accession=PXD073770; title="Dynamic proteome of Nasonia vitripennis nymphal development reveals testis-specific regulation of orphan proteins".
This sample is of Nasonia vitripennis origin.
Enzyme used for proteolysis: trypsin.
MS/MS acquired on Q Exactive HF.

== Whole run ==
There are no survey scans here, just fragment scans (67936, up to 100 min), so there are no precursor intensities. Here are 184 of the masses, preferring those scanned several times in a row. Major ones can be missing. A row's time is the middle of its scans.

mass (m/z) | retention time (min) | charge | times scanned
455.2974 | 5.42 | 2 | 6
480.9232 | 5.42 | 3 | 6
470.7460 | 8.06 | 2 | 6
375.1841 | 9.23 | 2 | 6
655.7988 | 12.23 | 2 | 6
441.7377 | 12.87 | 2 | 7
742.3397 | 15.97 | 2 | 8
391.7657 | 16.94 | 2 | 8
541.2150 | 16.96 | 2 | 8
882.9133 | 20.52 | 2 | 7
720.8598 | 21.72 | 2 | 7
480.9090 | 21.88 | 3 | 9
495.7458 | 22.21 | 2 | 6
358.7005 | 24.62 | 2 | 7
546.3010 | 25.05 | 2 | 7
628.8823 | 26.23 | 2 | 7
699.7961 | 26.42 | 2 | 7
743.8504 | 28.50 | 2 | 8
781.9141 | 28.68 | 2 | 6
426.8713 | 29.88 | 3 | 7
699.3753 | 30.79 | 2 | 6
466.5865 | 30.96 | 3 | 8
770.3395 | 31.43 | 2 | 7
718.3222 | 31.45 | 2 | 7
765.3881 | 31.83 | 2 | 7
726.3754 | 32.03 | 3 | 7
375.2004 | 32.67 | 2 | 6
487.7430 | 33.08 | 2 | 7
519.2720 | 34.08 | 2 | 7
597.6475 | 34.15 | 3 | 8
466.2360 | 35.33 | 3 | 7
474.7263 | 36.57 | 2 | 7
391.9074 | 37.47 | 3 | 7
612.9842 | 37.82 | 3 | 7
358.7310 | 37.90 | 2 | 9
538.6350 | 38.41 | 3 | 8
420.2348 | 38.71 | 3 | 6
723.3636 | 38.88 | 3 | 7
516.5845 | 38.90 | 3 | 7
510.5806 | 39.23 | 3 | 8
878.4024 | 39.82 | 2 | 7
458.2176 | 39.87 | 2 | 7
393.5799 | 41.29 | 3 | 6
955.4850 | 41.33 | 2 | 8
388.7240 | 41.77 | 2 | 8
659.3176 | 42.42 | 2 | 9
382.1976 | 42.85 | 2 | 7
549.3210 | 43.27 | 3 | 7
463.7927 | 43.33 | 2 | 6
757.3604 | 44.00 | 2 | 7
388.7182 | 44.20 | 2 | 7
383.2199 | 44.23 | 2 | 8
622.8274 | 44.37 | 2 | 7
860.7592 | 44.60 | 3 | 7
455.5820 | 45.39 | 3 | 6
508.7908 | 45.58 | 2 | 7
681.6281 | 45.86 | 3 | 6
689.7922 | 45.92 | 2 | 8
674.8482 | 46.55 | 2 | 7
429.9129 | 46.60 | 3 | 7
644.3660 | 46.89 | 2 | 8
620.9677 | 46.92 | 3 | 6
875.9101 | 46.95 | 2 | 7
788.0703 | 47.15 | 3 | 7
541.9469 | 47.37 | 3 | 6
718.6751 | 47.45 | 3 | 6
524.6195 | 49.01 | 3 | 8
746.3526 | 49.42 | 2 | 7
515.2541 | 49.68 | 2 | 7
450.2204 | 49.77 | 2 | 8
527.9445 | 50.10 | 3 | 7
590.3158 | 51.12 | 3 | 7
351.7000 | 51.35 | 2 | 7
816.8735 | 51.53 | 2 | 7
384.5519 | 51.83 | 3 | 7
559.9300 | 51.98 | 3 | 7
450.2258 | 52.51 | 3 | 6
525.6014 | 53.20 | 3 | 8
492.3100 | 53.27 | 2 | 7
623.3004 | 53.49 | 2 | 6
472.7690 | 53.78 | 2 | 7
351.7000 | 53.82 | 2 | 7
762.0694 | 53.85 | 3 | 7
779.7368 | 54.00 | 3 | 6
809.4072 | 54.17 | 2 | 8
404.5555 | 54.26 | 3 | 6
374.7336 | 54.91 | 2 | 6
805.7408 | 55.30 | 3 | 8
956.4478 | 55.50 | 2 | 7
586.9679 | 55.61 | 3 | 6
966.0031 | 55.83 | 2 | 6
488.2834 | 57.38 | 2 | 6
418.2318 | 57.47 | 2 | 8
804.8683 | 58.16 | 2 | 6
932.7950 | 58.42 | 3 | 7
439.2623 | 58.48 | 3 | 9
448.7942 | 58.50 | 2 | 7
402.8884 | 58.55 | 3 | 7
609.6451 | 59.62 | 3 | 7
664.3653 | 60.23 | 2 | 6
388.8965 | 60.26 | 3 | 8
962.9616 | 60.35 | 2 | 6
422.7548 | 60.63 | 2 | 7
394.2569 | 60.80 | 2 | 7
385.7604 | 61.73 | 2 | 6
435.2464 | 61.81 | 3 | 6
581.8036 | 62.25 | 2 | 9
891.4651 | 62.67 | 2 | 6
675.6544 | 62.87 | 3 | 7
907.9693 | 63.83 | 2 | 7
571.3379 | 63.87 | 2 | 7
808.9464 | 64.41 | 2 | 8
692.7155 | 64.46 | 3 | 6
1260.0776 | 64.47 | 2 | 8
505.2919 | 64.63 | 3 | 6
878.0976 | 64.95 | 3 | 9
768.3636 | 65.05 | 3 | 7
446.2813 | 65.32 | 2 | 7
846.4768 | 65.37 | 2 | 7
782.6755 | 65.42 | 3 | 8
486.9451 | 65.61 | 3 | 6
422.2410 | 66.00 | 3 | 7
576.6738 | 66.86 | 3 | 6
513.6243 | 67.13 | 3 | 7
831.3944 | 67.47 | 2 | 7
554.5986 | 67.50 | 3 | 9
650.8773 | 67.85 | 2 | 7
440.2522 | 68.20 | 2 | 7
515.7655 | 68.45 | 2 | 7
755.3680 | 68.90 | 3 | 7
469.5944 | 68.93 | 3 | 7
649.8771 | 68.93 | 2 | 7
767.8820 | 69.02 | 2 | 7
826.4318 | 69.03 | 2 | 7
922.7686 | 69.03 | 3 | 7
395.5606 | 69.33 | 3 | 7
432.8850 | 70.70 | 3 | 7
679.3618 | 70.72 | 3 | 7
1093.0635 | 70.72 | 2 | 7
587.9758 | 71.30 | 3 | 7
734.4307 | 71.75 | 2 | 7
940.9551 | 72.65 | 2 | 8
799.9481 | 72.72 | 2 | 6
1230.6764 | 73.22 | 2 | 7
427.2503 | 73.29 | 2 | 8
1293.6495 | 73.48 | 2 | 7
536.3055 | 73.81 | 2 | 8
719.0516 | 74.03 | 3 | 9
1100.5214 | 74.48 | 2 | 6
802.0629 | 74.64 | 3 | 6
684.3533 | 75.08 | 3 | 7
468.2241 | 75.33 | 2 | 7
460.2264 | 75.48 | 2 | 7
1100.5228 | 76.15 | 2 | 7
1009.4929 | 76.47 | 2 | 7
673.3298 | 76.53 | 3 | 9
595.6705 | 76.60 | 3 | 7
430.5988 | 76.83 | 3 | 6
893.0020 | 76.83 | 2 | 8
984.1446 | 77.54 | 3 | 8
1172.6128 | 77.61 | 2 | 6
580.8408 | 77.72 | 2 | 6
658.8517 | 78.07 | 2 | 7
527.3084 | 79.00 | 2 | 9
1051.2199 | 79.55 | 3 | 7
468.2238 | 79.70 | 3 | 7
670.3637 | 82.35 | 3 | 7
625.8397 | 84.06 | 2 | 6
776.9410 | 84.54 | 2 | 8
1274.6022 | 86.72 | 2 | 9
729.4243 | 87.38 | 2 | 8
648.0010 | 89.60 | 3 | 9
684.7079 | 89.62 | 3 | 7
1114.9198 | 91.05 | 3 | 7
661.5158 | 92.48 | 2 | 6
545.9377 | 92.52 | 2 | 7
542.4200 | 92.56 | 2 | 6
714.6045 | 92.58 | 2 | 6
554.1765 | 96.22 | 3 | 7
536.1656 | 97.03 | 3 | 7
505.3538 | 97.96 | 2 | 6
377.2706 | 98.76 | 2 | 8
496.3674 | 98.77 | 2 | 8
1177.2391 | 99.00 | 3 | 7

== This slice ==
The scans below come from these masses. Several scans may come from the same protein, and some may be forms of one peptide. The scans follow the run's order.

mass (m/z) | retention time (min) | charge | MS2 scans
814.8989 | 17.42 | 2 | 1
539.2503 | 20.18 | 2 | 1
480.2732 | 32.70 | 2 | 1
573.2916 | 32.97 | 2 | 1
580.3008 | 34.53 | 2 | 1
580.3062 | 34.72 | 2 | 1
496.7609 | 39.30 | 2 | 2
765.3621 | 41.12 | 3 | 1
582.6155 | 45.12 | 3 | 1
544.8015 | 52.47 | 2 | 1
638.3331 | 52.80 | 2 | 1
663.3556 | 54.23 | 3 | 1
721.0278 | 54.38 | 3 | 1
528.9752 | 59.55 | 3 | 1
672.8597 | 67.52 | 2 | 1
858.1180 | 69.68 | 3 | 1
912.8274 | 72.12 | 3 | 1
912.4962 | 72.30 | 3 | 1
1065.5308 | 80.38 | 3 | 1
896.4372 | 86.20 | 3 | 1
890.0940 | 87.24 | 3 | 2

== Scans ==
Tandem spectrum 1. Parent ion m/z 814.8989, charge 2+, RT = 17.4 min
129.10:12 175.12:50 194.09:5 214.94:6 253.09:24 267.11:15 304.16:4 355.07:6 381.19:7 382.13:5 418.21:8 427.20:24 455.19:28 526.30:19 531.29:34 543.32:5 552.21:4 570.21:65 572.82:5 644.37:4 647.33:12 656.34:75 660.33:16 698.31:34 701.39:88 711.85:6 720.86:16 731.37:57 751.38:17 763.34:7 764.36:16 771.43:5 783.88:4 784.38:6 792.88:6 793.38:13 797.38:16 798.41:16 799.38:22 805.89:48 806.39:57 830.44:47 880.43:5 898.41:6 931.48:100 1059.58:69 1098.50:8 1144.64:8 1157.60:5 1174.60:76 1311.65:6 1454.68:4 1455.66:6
Labelled peaks:
- y1, 175.12
- y2, 304.16
- y3, 418.21
- y4, 531.29
- y5, 660.33
- y6, 731.37
- y7, 830.44
- y8, 931.48
- y9, 1059.58
- y10, 1174.60
- y11, 1311.65
- y11²⁺, 656.34
- y12²⁺, 720.86
- y13²⁺, 764.36
- b4, 455.19
- b5, 570.21
- b6, 698.31
- b8, 898.41
- b10, 1098.50
- b13, 1454.68
- y11-H2O²⁺, 647.33
- y12-H2O²⁺, 711.85
- b5-H2O, 552.21
- b8-H2O, 880.43
- a4, 427.20
- precursor-H2O²⁺, 805.89
- precursor-NH3²⁺, 806.39
- internal HD, 253.09
- internal EH, 267.11
- internal HDK, 381.19
- internal EHD, 382.13
Candidate: TSEHDKTVAELNER
Estimated probability: 0.99
Source protein: Uncharacterized protein (A0A7M7IX55)

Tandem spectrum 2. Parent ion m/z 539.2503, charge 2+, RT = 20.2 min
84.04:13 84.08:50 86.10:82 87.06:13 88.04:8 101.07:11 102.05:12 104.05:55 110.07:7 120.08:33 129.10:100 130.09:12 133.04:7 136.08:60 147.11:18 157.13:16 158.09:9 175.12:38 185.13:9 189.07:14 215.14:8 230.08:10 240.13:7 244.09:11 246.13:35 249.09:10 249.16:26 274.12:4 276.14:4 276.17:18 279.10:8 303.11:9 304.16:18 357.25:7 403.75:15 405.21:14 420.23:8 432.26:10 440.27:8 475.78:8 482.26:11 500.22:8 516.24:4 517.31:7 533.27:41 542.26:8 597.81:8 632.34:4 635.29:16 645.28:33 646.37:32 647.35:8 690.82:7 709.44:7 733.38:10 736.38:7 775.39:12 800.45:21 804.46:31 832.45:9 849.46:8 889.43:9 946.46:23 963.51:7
Labelled peaks:
- y1, 175.12
- y2, 276.17
- y3, 405.21
- y4, 533.27
- y6, 775.39
- y7, 889.43
- y8, 946.46
- b2, 189.07
- b3, 303.11
- y1-NH3, 158.09
- y4-NH3, 516.24
- immonium E-H2O, 84.04
- immonium L/I, 86.10
- immonium N, 87.06
- immonium Q, 101.07
- immonium E, 102.05
- immonium M, 104.05
Candidate: MGNEIQETR
Estimated probability: 0.90
Source protein: Uncharacterized protein (A0A7M7IX55)

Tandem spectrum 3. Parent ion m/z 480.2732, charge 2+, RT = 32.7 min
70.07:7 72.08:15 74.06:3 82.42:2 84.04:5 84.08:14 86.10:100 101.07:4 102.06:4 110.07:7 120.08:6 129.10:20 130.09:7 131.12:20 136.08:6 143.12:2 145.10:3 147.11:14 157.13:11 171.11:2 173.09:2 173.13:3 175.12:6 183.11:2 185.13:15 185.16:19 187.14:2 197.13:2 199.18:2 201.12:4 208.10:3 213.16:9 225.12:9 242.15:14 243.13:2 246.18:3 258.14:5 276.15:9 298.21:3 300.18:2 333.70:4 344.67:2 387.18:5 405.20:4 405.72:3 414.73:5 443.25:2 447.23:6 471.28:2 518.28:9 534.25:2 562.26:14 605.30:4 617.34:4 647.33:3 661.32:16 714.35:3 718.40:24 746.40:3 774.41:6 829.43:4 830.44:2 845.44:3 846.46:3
Labelled peaks:
- y1, 147.11
- y2, 276.15
- y3, 405.20
- y4, 518.28
- y5, 617.34
- y6, 718.40
- y7, 846.46
- b2, 242.15
- y1-H2O, 129.10
- y1-NH3, 130.09
- y2-H2O, 258.14
- y3-H2O, 387.18
- y7-NH3, 829.43
- y7-H2O²⁺, 414.73
- b2-NH3, 225.12
- internal TV-CO, 173.13
- internal TV-H2O, 183.11
- internal VL-CO, 185.16
- internal TV, 201.12
- internal VL, 213.16
- internal LE, 243.13
- internal TVLE, 443.25
- immonium V, 72.08
- immonium T, 74.06
- immonium E-H2O, 84.04
- immonium K-NH3, 84.08
- immonium L/I, 86.10
- immonium Q, 101.07
- immonium E, 102.06
Candidate: LQTVLEEK
Estimated probability: 0.99
Source protein: Uncharacterized protein (A0A7M7IX55)

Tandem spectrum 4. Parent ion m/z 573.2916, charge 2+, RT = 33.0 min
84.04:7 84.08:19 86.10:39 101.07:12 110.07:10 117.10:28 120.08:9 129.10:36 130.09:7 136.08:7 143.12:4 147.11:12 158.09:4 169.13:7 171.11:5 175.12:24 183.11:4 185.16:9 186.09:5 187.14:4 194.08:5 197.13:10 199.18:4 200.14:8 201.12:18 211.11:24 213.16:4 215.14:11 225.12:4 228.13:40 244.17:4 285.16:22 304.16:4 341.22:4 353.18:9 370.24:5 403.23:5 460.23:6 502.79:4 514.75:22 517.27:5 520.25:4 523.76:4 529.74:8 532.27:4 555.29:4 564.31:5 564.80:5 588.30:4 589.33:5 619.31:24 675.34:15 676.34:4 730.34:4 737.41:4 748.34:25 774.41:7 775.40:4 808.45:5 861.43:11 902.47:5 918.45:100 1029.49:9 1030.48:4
Labelled peaks:
- y1, 175.12
- y2, 304.16
- y3, 403.23
- y4, 532.27
- y5, 619.31
- y6, 748.34
- y7, 861.43
- y8, 918.45
- y9²⁺, 523.76
- b2, 228.13
- b3, 285.16
- y1-NH3, 158.09
- y6-H2O, 730.34
- y9-NH3, 1029.49
- y9-H2O²⁺, 514.75
- b2-NH3, 211.11
- a2, 200.14
- internal GL-CO, 143.12
- internal GL, 171.11
- internal QG, 186.09
- immonium E-H2O, 84.04
- immonium L/I, 86.10
- immonium Q, 101.07
Candidate: VQGLESEVER
Estimated probability: 0.99
Source protein: Uncharacterized protein (A0A7M7IX55)
Likely co-fragmented peptide: EIQVSAVQDR, charge 2, m/z 572.80; its peaks: y4 517.27, y6 675.34, y7 774.41, y8 902.47

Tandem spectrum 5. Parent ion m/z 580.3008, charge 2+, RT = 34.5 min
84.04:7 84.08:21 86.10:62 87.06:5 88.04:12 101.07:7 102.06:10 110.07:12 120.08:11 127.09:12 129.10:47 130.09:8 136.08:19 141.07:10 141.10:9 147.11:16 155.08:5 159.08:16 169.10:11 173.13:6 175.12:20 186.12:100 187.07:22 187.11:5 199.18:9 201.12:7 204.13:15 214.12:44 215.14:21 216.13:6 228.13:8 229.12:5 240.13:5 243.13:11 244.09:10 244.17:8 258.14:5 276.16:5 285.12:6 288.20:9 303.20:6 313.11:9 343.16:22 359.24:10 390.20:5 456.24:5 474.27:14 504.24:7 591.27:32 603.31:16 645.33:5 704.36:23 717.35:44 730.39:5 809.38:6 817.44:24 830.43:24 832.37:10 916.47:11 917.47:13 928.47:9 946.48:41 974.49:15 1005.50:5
Labelled peaks:
- y1, 147.11
- y3, 390.20
- y4, 504.24
- y5, 591.27
- y6, 704.36
- y7, 817.44
- y8, 946.48
- b2, 214.12
- b3, 343.16
- b4, 456.24
- y1-H2O, 129.10
- y1-NH3, 130.09
- y2-H2O, 258.14
- y8-H2O, 928.47
- a1, 87.06
- a2, 186.12
- internal LS-CO, 173.13
- internal LS, 201.12
- internal EL-CO, 215.14
- internal EL, 243.13
- immonium E-H2O, 84.04
- immonium K-NH3, 84.08
- immonium L/I, 86.10
- immonium E, 102.06
Candidate: NVELLSNNEK
Estimated probability: 0.99
Source protein: Uncharacterized protein (A0A7M7IX55)
Likely co-fragmented peptide: ADGSLNEDALR, charge 2, m/z 580.78; its peaks: y1 175.12, b2 187.07, b3 244.09, y2 288.20, y3 359.24, y4 474.27, y5 603.31, y6 717.35, y7 830.43, y8 917.47, y9 974.49

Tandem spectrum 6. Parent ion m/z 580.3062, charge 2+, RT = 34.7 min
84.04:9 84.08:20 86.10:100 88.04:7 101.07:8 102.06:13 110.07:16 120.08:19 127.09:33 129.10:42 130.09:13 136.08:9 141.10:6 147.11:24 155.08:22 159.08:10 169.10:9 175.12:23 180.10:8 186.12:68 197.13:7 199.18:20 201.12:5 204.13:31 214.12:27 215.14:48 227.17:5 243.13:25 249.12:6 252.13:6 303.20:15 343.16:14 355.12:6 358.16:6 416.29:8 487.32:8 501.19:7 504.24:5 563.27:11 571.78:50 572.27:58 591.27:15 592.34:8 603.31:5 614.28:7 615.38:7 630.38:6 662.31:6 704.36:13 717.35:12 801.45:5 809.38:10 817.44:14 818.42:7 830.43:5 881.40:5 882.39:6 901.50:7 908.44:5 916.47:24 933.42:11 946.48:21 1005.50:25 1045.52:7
The same precursor as scan 5 and at about the same time. The peaks in common include scan 5's b2, b3, y1, y4, y5, y6, y7 and y8.
Labelled peaks:
- y1, 147.11
- y4, 504.24
- y5, 591.27
- y6, 704.36
- y7, 817.44
- y8, 946.48
- b2, 214.12
- b3, 343.16
- y1-H2O, 129.10
- y1-NH3, 130.09
- a2, 186.12
- immonium E-H2O, 84.04
- immonium K-NH3, 84.08
- immonium L/I, 86.10
- immonium E, 102.06
Candidate: NVELLSNNEK
Estimated probability: 0.90
Source protein: Uncharacterized protein (A0A7M7IX55)

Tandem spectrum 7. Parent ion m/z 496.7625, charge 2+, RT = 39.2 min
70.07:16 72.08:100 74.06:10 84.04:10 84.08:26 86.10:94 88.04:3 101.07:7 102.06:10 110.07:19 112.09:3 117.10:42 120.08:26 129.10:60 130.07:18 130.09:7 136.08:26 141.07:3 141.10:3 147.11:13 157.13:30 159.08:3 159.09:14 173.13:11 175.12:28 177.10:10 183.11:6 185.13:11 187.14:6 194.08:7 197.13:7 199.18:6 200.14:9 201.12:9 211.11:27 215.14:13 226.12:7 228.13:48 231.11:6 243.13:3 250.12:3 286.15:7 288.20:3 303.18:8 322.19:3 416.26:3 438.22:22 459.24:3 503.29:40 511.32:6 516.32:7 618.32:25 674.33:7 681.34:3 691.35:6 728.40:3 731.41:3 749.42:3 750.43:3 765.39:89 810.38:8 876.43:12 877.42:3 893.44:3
Labelled peaks:
- y1, 175.12
- y2, 303.18
- y3, 416.26
- y4, 503.29
- y5, 618.32
- y6, 765.39
- y7, 893.44
- b2, 228.13
- y2-NH3, 286.15
- y7-NH3, 876.43
- y7-H2O²⁺, 438.22
- b2-NH3, 211.11
- a2, 200.14
- internal SL-CO, 173.13
- internal SL-H2O, 183.11
- internal SL, 201.12
- immonium V, 72.08
- immonium Q-NH3, 84.04
- immonium L/I, 86.10
- immonium D, 88.04
- immonium Q, 101.07
- immonium R-NH3, 112.09
- immonium F, 120.08
Candidate: VQFDSLQR
Estimated probability: 0.99
Source protein: Uncharacterized protein (A0A7M7IX55)

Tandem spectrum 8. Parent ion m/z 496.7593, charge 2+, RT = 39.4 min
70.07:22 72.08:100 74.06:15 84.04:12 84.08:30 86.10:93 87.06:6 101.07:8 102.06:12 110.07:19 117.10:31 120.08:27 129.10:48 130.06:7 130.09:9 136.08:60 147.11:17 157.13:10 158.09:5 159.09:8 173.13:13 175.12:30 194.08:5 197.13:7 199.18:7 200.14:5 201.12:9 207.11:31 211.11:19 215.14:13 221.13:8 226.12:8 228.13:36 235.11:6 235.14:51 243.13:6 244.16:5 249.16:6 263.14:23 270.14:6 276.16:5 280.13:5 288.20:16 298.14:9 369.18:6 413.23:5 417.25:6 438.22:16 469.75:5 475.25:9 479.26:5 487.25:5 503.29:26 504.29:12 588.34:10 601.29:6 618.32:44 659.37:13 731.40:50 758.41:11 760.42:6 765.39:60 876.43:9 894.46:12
Same precursor as scan 7 and at about the same time. Shared peaks include that scan's b2, y1, y4, y5 and y6.
Labelled peaks:
- y1, 175.12
- y4, 503.29
- y5, 618.32
- y6, 765.39
- b2, 228.13
- y1-NH3, 158.09
- y5-NH3, 601.29
- y7-NH3, 876.43
- y7-H2O²⁺, 438.22
- b2-NH3, 211.11
- a2, 200.14
- internal SL-CO, 173.13
- internal SL, 201.12
- immonium V, 72.08
- immonium Q-NH3, 84.04
- immonium L/I, 86.10
- immonium Q, 101.07
- immonium F, 120.08
Candidate: VQFDSLQR
Estimated probability: 0.99
Source protein: Uncharacterized protein (A0A7M7IX55)

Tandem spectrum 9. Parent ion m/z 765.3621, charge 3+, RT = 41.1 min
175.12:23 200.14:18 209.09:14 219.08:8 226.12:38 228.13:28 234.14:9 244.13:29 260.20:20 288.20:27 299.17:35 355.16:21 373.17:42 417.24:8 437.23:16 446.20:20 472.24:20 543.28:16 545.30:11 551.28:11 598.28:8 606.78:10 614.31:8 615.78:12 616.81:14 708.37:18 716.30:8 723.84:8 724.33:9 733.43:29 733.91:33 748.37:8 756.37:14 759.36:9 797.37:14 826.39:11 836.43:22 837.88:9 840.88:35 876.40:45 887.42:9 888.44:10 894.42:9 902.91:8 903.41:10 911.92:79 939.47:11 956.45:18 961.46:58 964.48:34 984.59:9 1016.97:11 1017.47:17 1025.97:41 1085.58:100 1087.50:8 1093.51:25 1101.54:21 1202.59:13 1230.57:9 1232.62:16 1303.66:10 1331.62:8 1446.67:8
Labelled peaks:
- y1, 175.12
- y2, 288.20
- y3, 417.24
- y4, 545.30
- y5, 708.37
- y6, 836.43
- y7, 964.48
- y8, 1101.54
- y8²⁺, 551.28
- y9, 1202.59
- y10, 1331.62
- y11, 1446.67
- y11²⁺, 723.84
- y12²⁺, 797.37
- y13²⁺, 840.88
- y14²⁺, 876.40
- y15²⁺, 911.92
- y16²⁺, 961.46
- y17²⁺, 1025.97
- b2, 244.13
- b3, 373.17
- b4, 472.24
- b6, 614.31
- y15-H2O²⁺, 902.91
- y15-NH3²⁺, 903.41
- y17-H2O²⁺, 1016.97
- b2-H2O, 226.12
- b3-H2O, 355.16
- precursor-H2O³⁺, 759.36
- y17-H2O²⁺+i, 1017.47
Candidate: DKEVAASFDETHQQYQELR
Estimated probability: 0.99
Source protein: Uncharacterized protein (A0A7M7IX55)
Likely co-fragmented peptide: NLAM(ox)PGEDAKLDLK, charge 2, m/z 765.90; its peaks: b2 228.13, y2 260.20, b3 299.17, b4 446.20, y10 1085.58, y11 1232.62, y12 1303.66

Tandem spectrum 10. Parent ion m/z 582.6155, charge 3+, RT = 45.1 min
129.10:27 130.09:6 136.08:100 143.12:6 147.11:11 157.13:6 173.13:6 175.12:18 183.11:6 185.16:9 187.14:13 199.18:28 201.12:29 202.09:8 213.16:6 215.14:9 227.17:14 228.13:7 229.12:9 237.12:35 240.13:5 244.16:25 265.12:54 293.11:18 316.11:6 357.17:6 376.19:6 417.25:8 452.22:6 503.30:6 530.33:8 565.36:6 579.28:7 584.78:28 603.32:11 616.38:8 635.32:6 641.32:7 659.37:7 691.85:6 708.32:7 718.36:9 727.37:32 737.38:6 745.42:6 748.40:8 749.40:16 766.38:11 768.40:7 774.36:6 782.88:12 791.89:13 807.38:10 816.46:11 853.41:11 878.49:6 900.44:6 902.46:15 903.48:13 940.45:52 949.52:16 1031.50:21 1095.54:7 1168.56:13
Labelled peaks:
- y1, 175.12
- y3, 417.25
- y4, 530.33
- y5, 659.37
- y7, 902.46
- y8, 1031.50
- y9, 1168.56
- y9²⁺, 584.78
- y10²⁺, 641.32
- y11²⁺, 691.85
- y12²⁺, 727.37
- y13²⁺, 791.89
- b2, 293.11
- y12-H2O²⁺, 718.36
- y13-H2O²⁺, 782.88
- a2, 265.12
- internal TL-CO, 187.14
- internal LL-CO, 199.18
- internal TL, 215.14
- internal LL, 227.17
- immonium Y, 136.08
Candidate: YEATLHENEELLER
Estimated probability: 0.99
Source protein: Uncharacterized protein (A0A7M7IX55)

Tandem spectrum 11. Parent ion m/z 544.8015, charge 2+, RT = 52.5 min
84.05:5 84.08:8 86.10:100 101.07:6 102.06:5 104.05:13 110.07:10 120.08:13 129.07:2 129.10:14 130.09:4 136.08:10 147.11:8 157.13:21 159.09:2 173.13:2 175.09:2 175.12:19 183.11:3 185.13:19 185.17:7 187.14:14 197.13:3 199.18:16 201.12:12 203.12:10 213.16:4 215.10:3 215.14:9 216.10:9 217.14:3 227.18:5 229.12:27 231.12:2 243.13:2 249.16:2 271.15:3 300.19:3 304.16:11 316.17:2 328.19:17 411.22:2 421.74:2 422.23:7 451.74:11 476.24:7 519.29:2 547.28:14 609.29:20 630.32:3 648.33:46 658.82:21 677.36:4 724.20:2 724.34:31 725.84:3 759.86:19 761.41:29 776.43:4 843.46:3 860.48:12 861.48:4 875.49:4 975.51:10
Labelled peaks:
- y1, 175.12
- y2, 304.16
- y4, 476.24
- y5, 547.28
- y6, 648.33
- y7, 761.41
- y8, 860.48
- y9, 975.51
- b2, 229.12
- b3, 328.19
- y6-H2O, 630.32
- y8-NH3, 843.46
- y8-H2O²⁺, 421.74
- y8-NH3²⁺, 422.23
- a2, 201.12
- a3, 300.19
- internal VL-CO, 185.17
- internal LT-CO, 187.14
- internal LT-H2O, 197.13
- internal VL, 213.16
- internal DV, 215.10
- internal LT, 215.14
- immonium E-H2O, 84.05
- immonium L/I, 86.10
- immonium E, 102.06
Candidate: IDVLTAATER
Estimated probability: 0.99
Source protein: Uncharacterized protein (A0A7M7IX55)

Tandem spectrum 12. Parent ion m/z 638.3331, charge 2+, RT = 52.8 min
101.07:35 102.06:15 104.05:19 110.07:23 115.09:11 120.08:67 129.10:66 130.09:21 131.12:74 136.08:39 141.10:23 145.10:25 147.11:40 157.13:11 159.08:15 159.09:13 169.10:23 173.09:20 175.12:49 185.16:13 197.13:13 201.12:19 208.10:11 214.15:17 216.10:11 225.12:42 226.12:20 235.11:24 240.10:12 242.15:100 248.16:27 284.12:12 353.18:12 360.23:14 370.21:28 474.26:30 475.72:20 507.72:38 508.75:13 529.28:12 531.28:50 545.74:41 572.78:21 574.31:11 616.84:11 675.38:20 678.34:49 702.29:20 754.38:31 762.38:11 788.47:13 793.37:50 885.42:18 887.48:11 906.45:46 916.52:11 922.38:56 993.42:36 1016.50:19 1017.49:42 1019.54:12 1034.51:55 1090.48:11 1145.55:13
Labelled peaks:
- y1, 147.11
- y2, 248.16
- y4, 474.26
- y5, 531.28
- y6, 678.34
- y7, 793.37
- y8, 906.45
- y9, 1034.51
- b2, 242.15
- b3, 370.21
- y1-H2O, 129.10
- y1-NH3, 130.09
- y9-H2O, 1016.50
- y9-NH3, 1017.49
- y9-H2O²⁺, 508.75
- y10-NH3, 1145.55
- y10-H2O²⁺, 572.78
- b2-NH3, 225.12
- b3-NH3, 353.18
- a2, 214.15
- immonium Q, 101.07
- immonium E, 102.06
- immonium F, 120.08
Candidate: LQQLDFGPETK
Estimated probability: 0.99
Source protein: Uncharacterized protein (A0A7M7IX55)
Likely co-fragmented peptide: ADPAGYFC(cam)GYR, charge 2, m/z 638.77; its peaks: y1 175.12, b3 284.12, y7 922.38, y8 993.42, y9 1090.48

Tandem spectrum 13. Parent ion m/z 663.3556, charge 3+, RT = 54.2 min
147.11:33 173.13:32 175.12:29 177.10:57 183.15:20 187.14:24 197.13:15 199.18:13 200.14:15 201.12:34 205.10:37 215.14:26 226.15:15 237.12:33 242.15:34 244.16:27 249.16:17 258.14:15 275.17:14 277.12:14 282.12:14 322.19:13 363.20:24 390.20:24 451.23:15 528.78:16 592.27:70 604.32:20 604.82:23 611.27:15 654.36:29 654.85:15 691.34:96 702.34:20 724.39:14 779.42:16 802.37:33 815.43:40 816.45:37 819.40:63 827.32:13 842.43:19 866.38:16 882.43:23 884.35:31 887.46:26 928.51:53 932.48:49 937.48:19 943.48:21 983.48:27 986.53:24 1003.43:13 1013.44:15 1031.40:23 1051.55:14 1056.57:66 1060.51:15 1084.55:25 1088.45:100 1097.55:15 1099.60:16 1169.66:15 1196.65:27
Labelled peaks:
- y1, 175.12
- y3, 363.20
- y5, 592.27
- y6, 691.34
- y7, 819.40
- y8, 932.48
- y13²⁺, 779.42
- y15²⁺, 887.46
- b2, 215.14
- b6, 702.34
- b7, 815.43
- b8, 928.51
- b9, 1056.57
- b9²⁺, 528.78
- b10, 1169.66
- y7-NH3, 802.37
- b2-H2O, 197.13
- a2, 187.14
Candidate: ITSERDILQLQVNDSTR
Estimated probability: 0.90
Source protein: Uncharacterized protein (A0A7M7IX55)

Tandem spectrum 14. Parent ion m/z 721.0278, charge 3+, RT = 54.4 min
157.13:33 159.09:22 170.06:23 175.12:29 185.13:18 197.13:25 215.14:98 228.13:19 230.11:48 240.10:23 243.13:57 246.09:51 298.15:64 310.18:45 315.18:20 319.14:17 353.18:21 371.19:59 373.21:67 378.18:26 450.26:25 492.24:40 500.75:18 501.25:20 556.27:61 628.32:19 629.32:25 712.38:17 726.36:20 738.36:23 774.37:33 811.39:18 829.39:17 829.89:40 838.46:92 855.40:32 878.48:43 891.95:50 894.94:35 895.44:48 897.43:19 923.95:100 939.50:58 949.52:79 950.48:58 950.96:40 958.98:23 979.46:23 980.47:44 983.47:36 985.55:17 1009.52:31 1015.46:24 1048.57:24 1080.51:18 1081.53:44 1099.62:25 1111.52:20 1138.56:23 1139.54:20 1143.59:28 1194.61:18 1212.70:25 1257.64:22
Labelled peaks:
- y2, 310.18
- y6, 738.36
- y9, 1009.52
- y10, 1138.56
- y14²⁺, 774.37
- y16²⁺, 894.94
- y17²⁺, 958.98
- b2, 243.13
- b3, 371.19
- b15²⁺, 811.39
- y15-H2O²⁺, 829.39
- y15-NH3²⁺, 829.89
- b3-H2O, 353.18
- a2, 215.14
- internal SAA, 230.11
- y16²⁺+i, 895.44
Candidate: LEQLQSANHELSAAEEVYK at M+2
Estimated probability: 0.90
Source protein: Uncharacterized protein (A0A7M7IX55)

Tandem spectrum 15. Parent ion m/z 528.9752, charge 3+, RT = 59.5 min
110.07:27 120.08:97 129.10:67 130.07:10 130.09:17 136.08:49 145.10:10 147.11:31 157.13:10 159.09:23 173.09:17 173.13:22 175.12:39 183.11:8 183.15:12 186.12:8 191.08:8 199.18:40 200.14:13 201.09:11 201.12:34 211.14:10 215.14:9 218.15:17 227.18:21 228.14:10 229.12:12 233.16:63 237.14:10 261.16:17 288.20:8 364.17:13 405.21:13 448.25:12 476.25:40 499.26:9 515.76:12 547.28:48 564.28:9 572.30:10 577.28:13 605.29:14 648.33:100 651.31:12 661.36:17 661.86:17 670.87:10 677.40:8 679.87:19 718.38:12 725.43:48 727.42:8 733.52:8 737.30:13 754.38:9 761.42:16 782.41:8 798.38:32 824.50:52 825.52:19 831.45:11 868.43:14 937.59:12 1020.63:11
Compared with scan 11, this peptide measures about 496.32 Da heavier. Recurring here: scan 11's y1, y4, y5, y6 and y7. Moved by the same mass: that scan's b2 to 725.43 (b6 here), b3 to 824.50 (b7 here).
Labelled peaks:
- y1, 175.12
- y3, 405.21
- y4, 476.25
- y5, 547.28
- y6, 648.33
- y7, 761.42
- y12²⁺, 679.87
- b2, 227.18
- b6, 725.43
- b7, 824.50
- b8, 937.59
- y12-H2O²⁺, 670.87
- a2, 199.18
- internal NRID, 499.26
Candidate: LLNRIDVLTAATER
Estimated probability: 0.99
Source protein: Uncharacterized protein (A0A7M7IX55)

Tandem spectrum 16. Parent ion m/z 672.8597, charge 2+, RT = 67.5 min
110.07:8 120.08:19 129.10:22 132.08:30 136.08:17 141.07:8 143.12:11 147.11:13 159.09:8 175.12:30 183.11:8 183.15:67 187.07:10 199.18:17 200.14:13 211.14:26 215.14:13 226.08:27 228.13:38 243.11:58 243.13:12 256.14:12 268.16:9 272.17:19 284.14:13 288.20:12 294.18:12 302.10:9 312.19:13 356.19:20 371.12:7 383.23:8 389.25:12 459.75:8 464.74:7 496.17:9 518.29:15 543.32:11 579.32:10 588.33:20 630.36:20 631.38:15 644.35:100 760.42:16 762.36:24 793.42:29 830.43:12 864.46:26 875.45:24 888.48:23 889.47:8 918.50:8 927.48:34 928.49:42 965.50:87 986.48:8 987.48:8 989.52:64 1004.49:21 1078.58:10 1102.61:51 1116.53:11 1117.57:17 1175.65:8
Labelled peaks:
- y1, 175.12
- y2, 288.20
- y3, 389.25
- y4, 518.29
- y5, 631.38
- y6, 760.42
- y7, 888.48
- y8, 989.52
- y9, 1102.61
- b2, 243.11
- b3, 356.19
- b2-NH3, 226.08
Candidate: NQLTQELETLR
Estimated probability: 0.99
Source protein: Uncharacterized protein (A0A7M7IX55)
Likely co-fragmented peptide: GIPITAYSPLGTR, charge 2, m/z 673.38; its peaks: b3 268.16, y5 543.32, y6 630.36, y7 793.42, y8 864.46, y9 965.50, y10 1078.58

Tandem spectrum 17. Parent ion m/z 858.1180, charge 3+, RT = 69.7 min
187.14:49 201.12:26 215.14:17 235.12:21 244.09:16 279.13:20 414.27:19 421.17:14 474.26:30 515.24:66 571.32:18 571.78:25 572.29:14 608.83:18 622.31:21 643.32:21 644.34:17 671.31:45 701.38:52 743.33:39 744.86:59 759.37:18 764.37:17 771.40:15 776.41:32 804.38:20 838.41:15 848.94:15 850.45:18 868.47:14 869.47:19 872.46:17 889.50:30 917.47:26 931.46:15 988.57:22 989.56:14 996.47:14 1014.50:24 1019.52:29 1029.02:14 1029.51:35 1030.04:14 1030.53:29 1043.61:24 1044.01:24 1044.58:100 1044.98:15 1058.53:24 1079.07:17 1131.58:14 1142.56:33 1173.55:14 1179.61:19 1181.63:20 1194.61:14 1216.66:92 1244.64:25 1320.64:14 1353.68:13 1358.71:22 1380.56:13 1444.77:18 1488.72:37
Labelled peaks:
- y7, 776.41
- y8, 889.50
- y9, 988.57
- y11, 1216.66
- y11²⁺, 608.83
- y13, 1444.77
- y21²⁺, 1179.61
- b2, 215.14
- b9, 1029.51
- b11²⁺, 622.31
- a2, 187.14
Candidate: TIPHSVEQHVDIPMVLSAETQLK
Estimated probability: 0.90
Source protein: Uncharacterized protein (A0A7M7IX55)
Likely co-fragmented peptide: VKPAFDWLDNGNALR, charge 2, m/z 858.45; its peaks: y6 644.34, y7 759.37, y8 872.46, y9 1058.53, y13 1488.72

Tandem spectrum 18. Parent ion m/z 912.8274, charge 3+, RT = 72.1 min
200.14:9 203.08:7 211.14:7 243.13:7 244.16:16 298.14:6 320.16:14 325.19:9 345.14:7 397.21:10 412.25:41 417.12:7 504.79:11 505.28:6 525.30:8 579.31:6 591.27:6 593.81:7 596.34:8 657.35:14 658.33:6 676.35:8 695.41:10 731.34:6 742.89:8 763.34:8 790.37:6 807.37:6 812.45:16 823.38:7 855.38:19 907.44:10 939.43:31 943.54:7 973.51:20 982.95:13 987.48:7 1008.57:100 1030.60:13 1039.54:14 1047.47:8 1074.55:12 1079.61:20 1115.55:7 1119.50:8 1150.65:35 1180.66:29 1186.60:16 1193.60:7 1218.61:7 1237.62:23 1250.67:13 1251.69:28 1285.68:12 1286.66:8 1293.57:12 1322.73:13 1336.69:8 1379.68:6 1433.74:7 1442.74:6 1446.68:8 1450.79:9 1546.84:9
Labelled peaks:
- y2, 244.16
- y4, 412.25
- y8, 812.45
- y10, 1008.57
- y10²⁺, 504.79
- y11, 1079.61
- y12, 1180.66
- y13, 1251.69
- y14, 1322.73
- y15, 1450.79
- b5, 525.30
- b6, 596.34
- b7, 695.41
- b10, 1039.54
- b11, 1186.60
- b11²⁺, 593.81
- b12, 1285.68
- b14²⁺, 742.89
- y15-NH3, 1433.74
- b6-NH3, 579.31
- b26-NH3²⁺, 1286.66
- internal AK, 200.14
- internal PEA, 298.14
- internal SEQ, 345.14
- internal PEAV, 397.21
Candidate: VAKPEAVSEQFVQAATAPVAETVPAPK at M+1
Estimated probability: 0.99
Source protein: Uncharacterized protein (A0A7M7IX55)

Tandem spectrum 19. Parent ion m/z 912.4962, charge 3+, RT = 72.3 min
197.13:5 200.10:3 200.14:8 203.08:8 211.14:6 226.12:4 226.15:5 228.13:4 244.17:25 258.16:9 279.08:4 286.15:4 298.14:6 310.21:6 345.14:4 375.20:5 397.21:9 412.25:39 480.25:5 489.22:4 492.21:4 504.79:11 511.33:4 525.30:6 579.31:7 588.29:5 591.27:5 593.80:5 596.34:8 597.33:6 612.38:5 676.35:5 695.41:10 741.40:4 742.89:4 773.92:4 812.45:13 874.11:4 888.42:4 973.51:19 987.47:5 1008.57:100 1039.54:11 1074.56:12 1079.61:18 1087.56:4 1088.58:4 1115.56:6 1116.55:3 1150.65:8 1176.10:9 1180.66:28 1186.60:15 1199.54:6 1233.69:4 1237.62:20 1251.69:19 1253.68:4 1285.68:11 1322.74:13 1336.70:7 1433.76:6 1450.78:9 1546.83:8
Labelled peaks:
- y2, 244.17
- y4, 412.25
- y5, 511.33
- y6, 612.38
- y8, 812.45
- y10, 1008.57
- y10²⁺, 504.79
- y11, 1079.61
- y12, 1180.66
- y13, 1251.69
- y14, 1322.74
- y15, 1450.78
- b5, 525.30
- b6, 596.34
- b7, 695.41
- b10, 1039.54
- b11, 1186.60
- b12, 1285.68
- b14²⁺, 742.89
- y2-H2O, 226.15
- y13-H2O, 1233.69
- y15-NH3, 1433.76
- b6-NH3, 579.31
- internal PV, 197.13
- internal QA, 200.10
- internal AK, 200.14
- internal VQ, 228.13
- internal PEA, 298.14
- internal QFV, 375.20
- internal PEAV, 397.21
- internal SEQF, 492.21
Candidate: VAKPEAVSEQFVQAATAPVAETVPAPK
Estimated probability: 0.99
Source protein: Uncharacterized protein (A0A7M7IX55)

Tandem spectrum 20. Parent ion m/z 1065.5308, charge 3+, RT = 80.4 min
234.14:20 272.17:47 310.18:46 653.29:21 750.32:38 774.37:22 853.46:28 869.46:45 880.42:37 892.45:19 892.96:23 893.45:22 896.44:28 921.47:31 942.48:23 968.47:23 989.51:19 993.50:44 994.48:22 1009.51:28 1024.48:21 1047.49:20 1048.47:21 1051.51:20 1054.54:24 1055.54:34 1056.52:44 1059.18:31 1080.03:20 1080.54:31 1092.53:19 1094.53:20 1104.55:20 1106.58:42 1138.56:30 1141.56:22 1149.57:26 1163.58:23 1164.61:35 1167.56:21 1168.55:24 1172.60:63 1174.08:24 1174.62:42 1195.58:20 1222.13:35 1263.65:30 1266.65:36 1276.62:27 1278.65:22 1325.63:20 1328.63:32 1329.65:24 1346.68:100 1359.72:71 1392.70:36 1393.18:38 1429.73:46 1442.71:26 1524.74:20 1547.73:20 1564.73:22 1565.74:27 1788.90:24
Labelled peaks:
- y2, 310.18
- y8, 896.44
- y9, 1009.51
- y10, 1138.56
- y14, 1547.73
- y14²⁺, 774.37
- y16, 1788.90
- y19²⁺, 1080.03
- y21²⁺, 1172.60
- y22²⁺, 1222.13
- y23²⁺, 1278.65
- b6, 750.32
- b11, 1276.62
- b19²⁺, 1092.53
- b23²⁺, 1263.65
- y13-H2O, 1442.71
- y21-H2O²⁺, 1163.58
- b16-H2O²⁺, 893.45
- precursor-NH3³⁺, 1059.18
- y19²⁺+i, 1080.54
Candidate: SEYEQLVGKLEQLQSANHELSAAEEVYK at M+2
Estimated probability: 0.90
Source protein: Uncharacterized protein (A0A7M7IX55)

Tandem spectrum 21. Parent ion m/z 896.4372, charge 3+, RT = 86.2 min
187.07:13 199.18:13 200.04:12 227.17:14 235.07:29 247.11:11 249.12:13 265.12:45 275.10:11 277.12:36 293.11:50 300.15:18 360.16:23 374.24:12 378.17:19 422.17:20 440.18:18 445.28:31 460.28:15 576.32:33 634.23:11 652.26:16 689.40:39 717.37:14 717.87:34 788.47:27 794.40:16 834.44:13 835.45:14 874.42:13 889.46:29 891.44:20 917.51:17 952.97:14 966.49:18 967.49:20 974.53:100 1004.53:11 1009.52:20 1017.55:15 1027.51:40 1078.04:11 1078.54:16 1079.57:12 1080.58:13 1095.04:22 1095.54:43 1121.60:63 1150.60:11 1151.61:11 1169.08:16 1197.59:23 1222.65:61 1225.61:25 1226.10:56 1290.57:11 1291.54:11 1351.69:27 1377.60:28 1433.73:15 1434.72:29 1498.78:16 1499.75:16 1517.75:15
Labelled peaks:
- y4, 460.28
- y8, 889.46
- y9, 1017.55
- y13, 1517.75
- y20²⁺, 1095.04
- y23²⁺, 1225.61
- b2, 235.07
- y13-H2O, 1499.75
- y20²⁺+i, 1095.54
Candidate: SM(ox)GGFGDLDSAIEEELKSQVDALEK at M+3
Estimated probability: 0.80
Source protein: Uncharacterized protein (A0A7M7IX55), if the peptide is right

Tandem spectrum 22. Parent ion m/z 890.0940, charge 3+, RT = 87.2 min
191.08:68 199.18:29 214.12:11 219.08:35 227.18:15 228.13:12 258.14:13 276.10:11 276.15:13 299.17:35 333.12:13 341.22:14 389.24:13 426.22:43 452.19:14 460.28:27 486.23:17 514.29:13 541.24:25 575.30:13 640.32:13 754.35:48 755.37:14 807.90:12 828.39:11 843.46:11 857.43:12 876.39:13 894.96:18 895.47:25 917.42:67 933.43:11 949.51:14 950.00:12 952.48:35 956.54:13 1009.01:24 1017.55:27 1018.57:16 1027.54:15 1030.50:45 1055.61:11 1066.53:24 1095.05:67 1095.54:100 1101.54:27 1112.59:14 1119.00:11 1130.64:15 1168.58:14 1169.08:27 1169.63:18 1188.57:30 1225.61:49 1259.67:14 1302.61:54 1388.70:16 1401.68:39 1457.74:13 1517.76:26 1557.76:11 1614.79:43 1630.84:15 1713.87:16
Labelled peaks:
- y2, 276.15
- y3, 389.24
- y4, 460.28
- y5, 575.30
- y9, 1017.55
- y10, 1130.64
- y11, 1259.67
- y12, 1388.70
- y13, 1517.76
- y14, 1630.84
- y16²⁺, 894.96
- y17²⁺, 952.48
- y18²⁺, 1009.01
- y19²⁺, 1066.53
- y20²⁺, 1095.05
- y21²⁺, 1168.58
- y23²⁺, 1225.61
- b2, 219.08
- b3, 276.10
- b4, 333.12
- y2-H2O, 258.14
- y22-NH3²⁺, 1188.57
- a2, 191.08
- y16²⁺+i, 895.47
- y20²⁺+i, 1095.54
- y21²⁺+i, 1169.08
Candidate: SMGGFGDLDSAIEEELKSQVDALEK
Estimated probability: 0.99
Source protein: Uncharacterized protein (A0A7M7IX55)
Likely co-fragmented peptide: IGQFGLGVALVGGVVNSALYNVDGGHR, charge 3, m/z 890.48; its peaks: b3 299.17, y4 426.22, y5 541.24, y6 640.32, y7 754.35, y8 917.42, y9 1030.50, y10 1101.54, y12 1302.61, y13 1401.68, y16 1614.79, y17 1713.87

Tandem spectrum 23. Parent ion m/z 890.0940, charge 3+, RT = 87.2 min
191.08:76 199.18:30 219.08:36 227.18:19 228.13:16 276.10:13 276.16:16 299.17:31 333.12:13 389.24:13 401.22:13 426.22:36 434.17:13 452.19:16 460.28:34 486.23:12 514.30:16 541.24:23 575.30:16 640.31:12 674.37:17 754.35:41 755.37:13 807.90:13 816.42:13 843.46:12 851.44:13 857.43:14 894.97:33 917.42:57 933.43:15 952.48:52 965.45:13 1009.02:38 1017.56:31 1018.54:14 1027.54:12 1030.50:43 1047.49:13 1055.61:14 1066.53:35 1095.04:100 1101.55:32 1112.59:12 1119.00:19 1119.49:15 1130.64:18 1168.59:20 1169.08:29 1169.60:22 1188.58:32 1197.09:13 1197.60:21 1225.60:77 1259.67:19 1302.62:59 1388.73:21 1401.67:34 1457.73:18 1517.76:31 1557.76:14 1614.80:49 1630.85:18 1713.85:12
Same precursor as scan 22 and at about the same time. The peaks in common include that scan's y14, y16²⁺, y17²⁺, y18²⁺, y19²⁺, y20²⁺, y21²⁺ and y23²⁺.
Labelled peaks:
- y2, 276.16
- y3, 389.24
- y4, 460.28
- y5, 575.30
- y6, 674.37
- y9, 1017.56
- y10, 1130.64
- y11, 1259.67
- y12, 1388.73
- y13, 1517.76
- y14, 1630.85
- y15²⁺, 851.44
- y16²⁺, 894.97
- y17²⁺, 952.48
- y18²⁺, 1009.02
- y19²⁺, 1066.53
- y20²⁺, 1095.04
- y21²⁺, 1168.59
- y22²⁺, 1197.09
- y23²⁺, 1225.60
- b2, 219.08
- b3, 276.10
- b4, 333.12
- b20²⁺, 1047.49
- y22-NH3²⁺, 1188.58
- a2, 191.08
- internal QV, 228.13
Candidate: SMGGFGDLDSAIEEELKSQVDALEK
Estimated probability: 0.99
Source protein: Uncharacterized protein (A0A7M7IX55)
Likely co-fragmented peptide: IGQFGLGVALVGGVVNSALYNVDGGHR, charge 3, m/z 890.48; its peaks: b3 299.17, y4 426.22, y6 640.31, y7 754.35, y8 917.42, y9 1030.50, y10 1101.55, y12 1302.62, y16 1614.80

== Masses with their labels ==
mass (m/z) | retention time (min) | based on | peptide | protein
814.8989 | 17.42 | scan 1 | TSEHDKTVAELNER | Uncharacterized protein (A0A7M7IX55)
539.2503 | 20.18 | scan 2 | MGNEIQETR | Uncharacterized protein (A0A7M7IX55)
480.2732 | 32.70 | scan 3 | LQTVLEEK | Uncharacterized protein (A0A7M7IX55)
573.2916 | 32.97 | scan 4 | VQGLESEVER | Uncharacterized protein (A0A7M7IX55)
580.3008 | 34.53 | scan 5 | NVELLSNNEK | Uncharacterized protein (A0A7M7IX55)
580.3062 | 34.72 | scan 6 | NVELLSNNEK | Uncharacterized protein (A0A7M7IX55)
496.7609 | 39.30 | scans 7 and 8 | VQFDSLQR | Uncharacterized protein (A0A7M7IX55)
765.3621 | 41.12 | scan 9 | DKEVAASFDETHQQYQELR | Uncharacterized protein (A0A7M7IX55)
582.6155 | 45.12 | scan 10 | YEATLHENEELLER | Uncharacterized protein (A0A7M7IX55)
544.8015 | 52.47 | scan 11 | IDVLTAATER | Uncharacterized protein (A0A7M7IX55)
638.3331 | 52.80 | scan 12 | LQQLDFGPETK | Uncharacterized protein (A0A7M7IX55)
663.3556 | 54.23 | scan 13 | ITSERDILQLQVNDSTR | Uncharacterized protein (A0A7M7IX55)
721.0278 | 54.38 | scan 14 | LEQLQSANHELSAAEEVYK at M+2 | Uncharacterized protein (A0A7M7IX55)
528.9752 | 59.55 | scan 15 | LLNRIDVLTAATER | Uncharacterized protein (A0A7M7IX55)
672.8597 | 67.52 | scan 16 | NQLTQELETLR | Uncharacterized protein (A0A7M7IX55)
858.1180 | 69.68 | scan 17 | TIPHSVEQHVDIPMVLSAETQLK | Uncharacterized protein (A0A7M7IX55)
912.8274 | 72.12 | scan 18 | VAKPEAVSEQFVQAATAPVAETVPAPK at M+1 | Uncharacterized protein (A0A7M7IX55)
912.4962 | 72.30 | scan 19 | VAKPEAVSEQFVQAATAPVAETVPAPK | Uncharacterized protein (A0A7M7IX55)
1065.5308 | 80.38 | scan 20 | SEYEQLVGKLEQLQSANHELSAAEEVYK at M+2 | Uncharacterized protein (A0A7M7IX55)
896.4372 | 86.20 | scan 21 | SM(ox)GGFGDLDSAIEEELKSQVDALEK at M+3 (uncertain) | Uncharacterized protein (A0A7M7IX55), if the peptide is right
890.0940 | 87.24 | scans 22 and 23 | SMGGFGDLDSAIEEELKSQVDALEK | Uncharacterized protein (A0A7M7IX55)

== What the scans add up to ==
- Scans 1, 2, 3, 4, 5, 6, 7, 8, 9, 10, 11, 12, 13, 14, 15, 16, 17, 18, 19, 20, 22 and 23: 18 peptides of Uncharacterized protein (A0A7M7IX55). These scans cover residues 1686-1699, 1724-1742, 1910-1918, 1968-1995, 2024-2040, 2068-2105, 2129-2151, 2194-2201, 2208-2232, 2251-2264, 2290-2300, 2367-2376, 2417-2438 and 2445-2454 of its 3258 residues. Scan 21 may belong here too.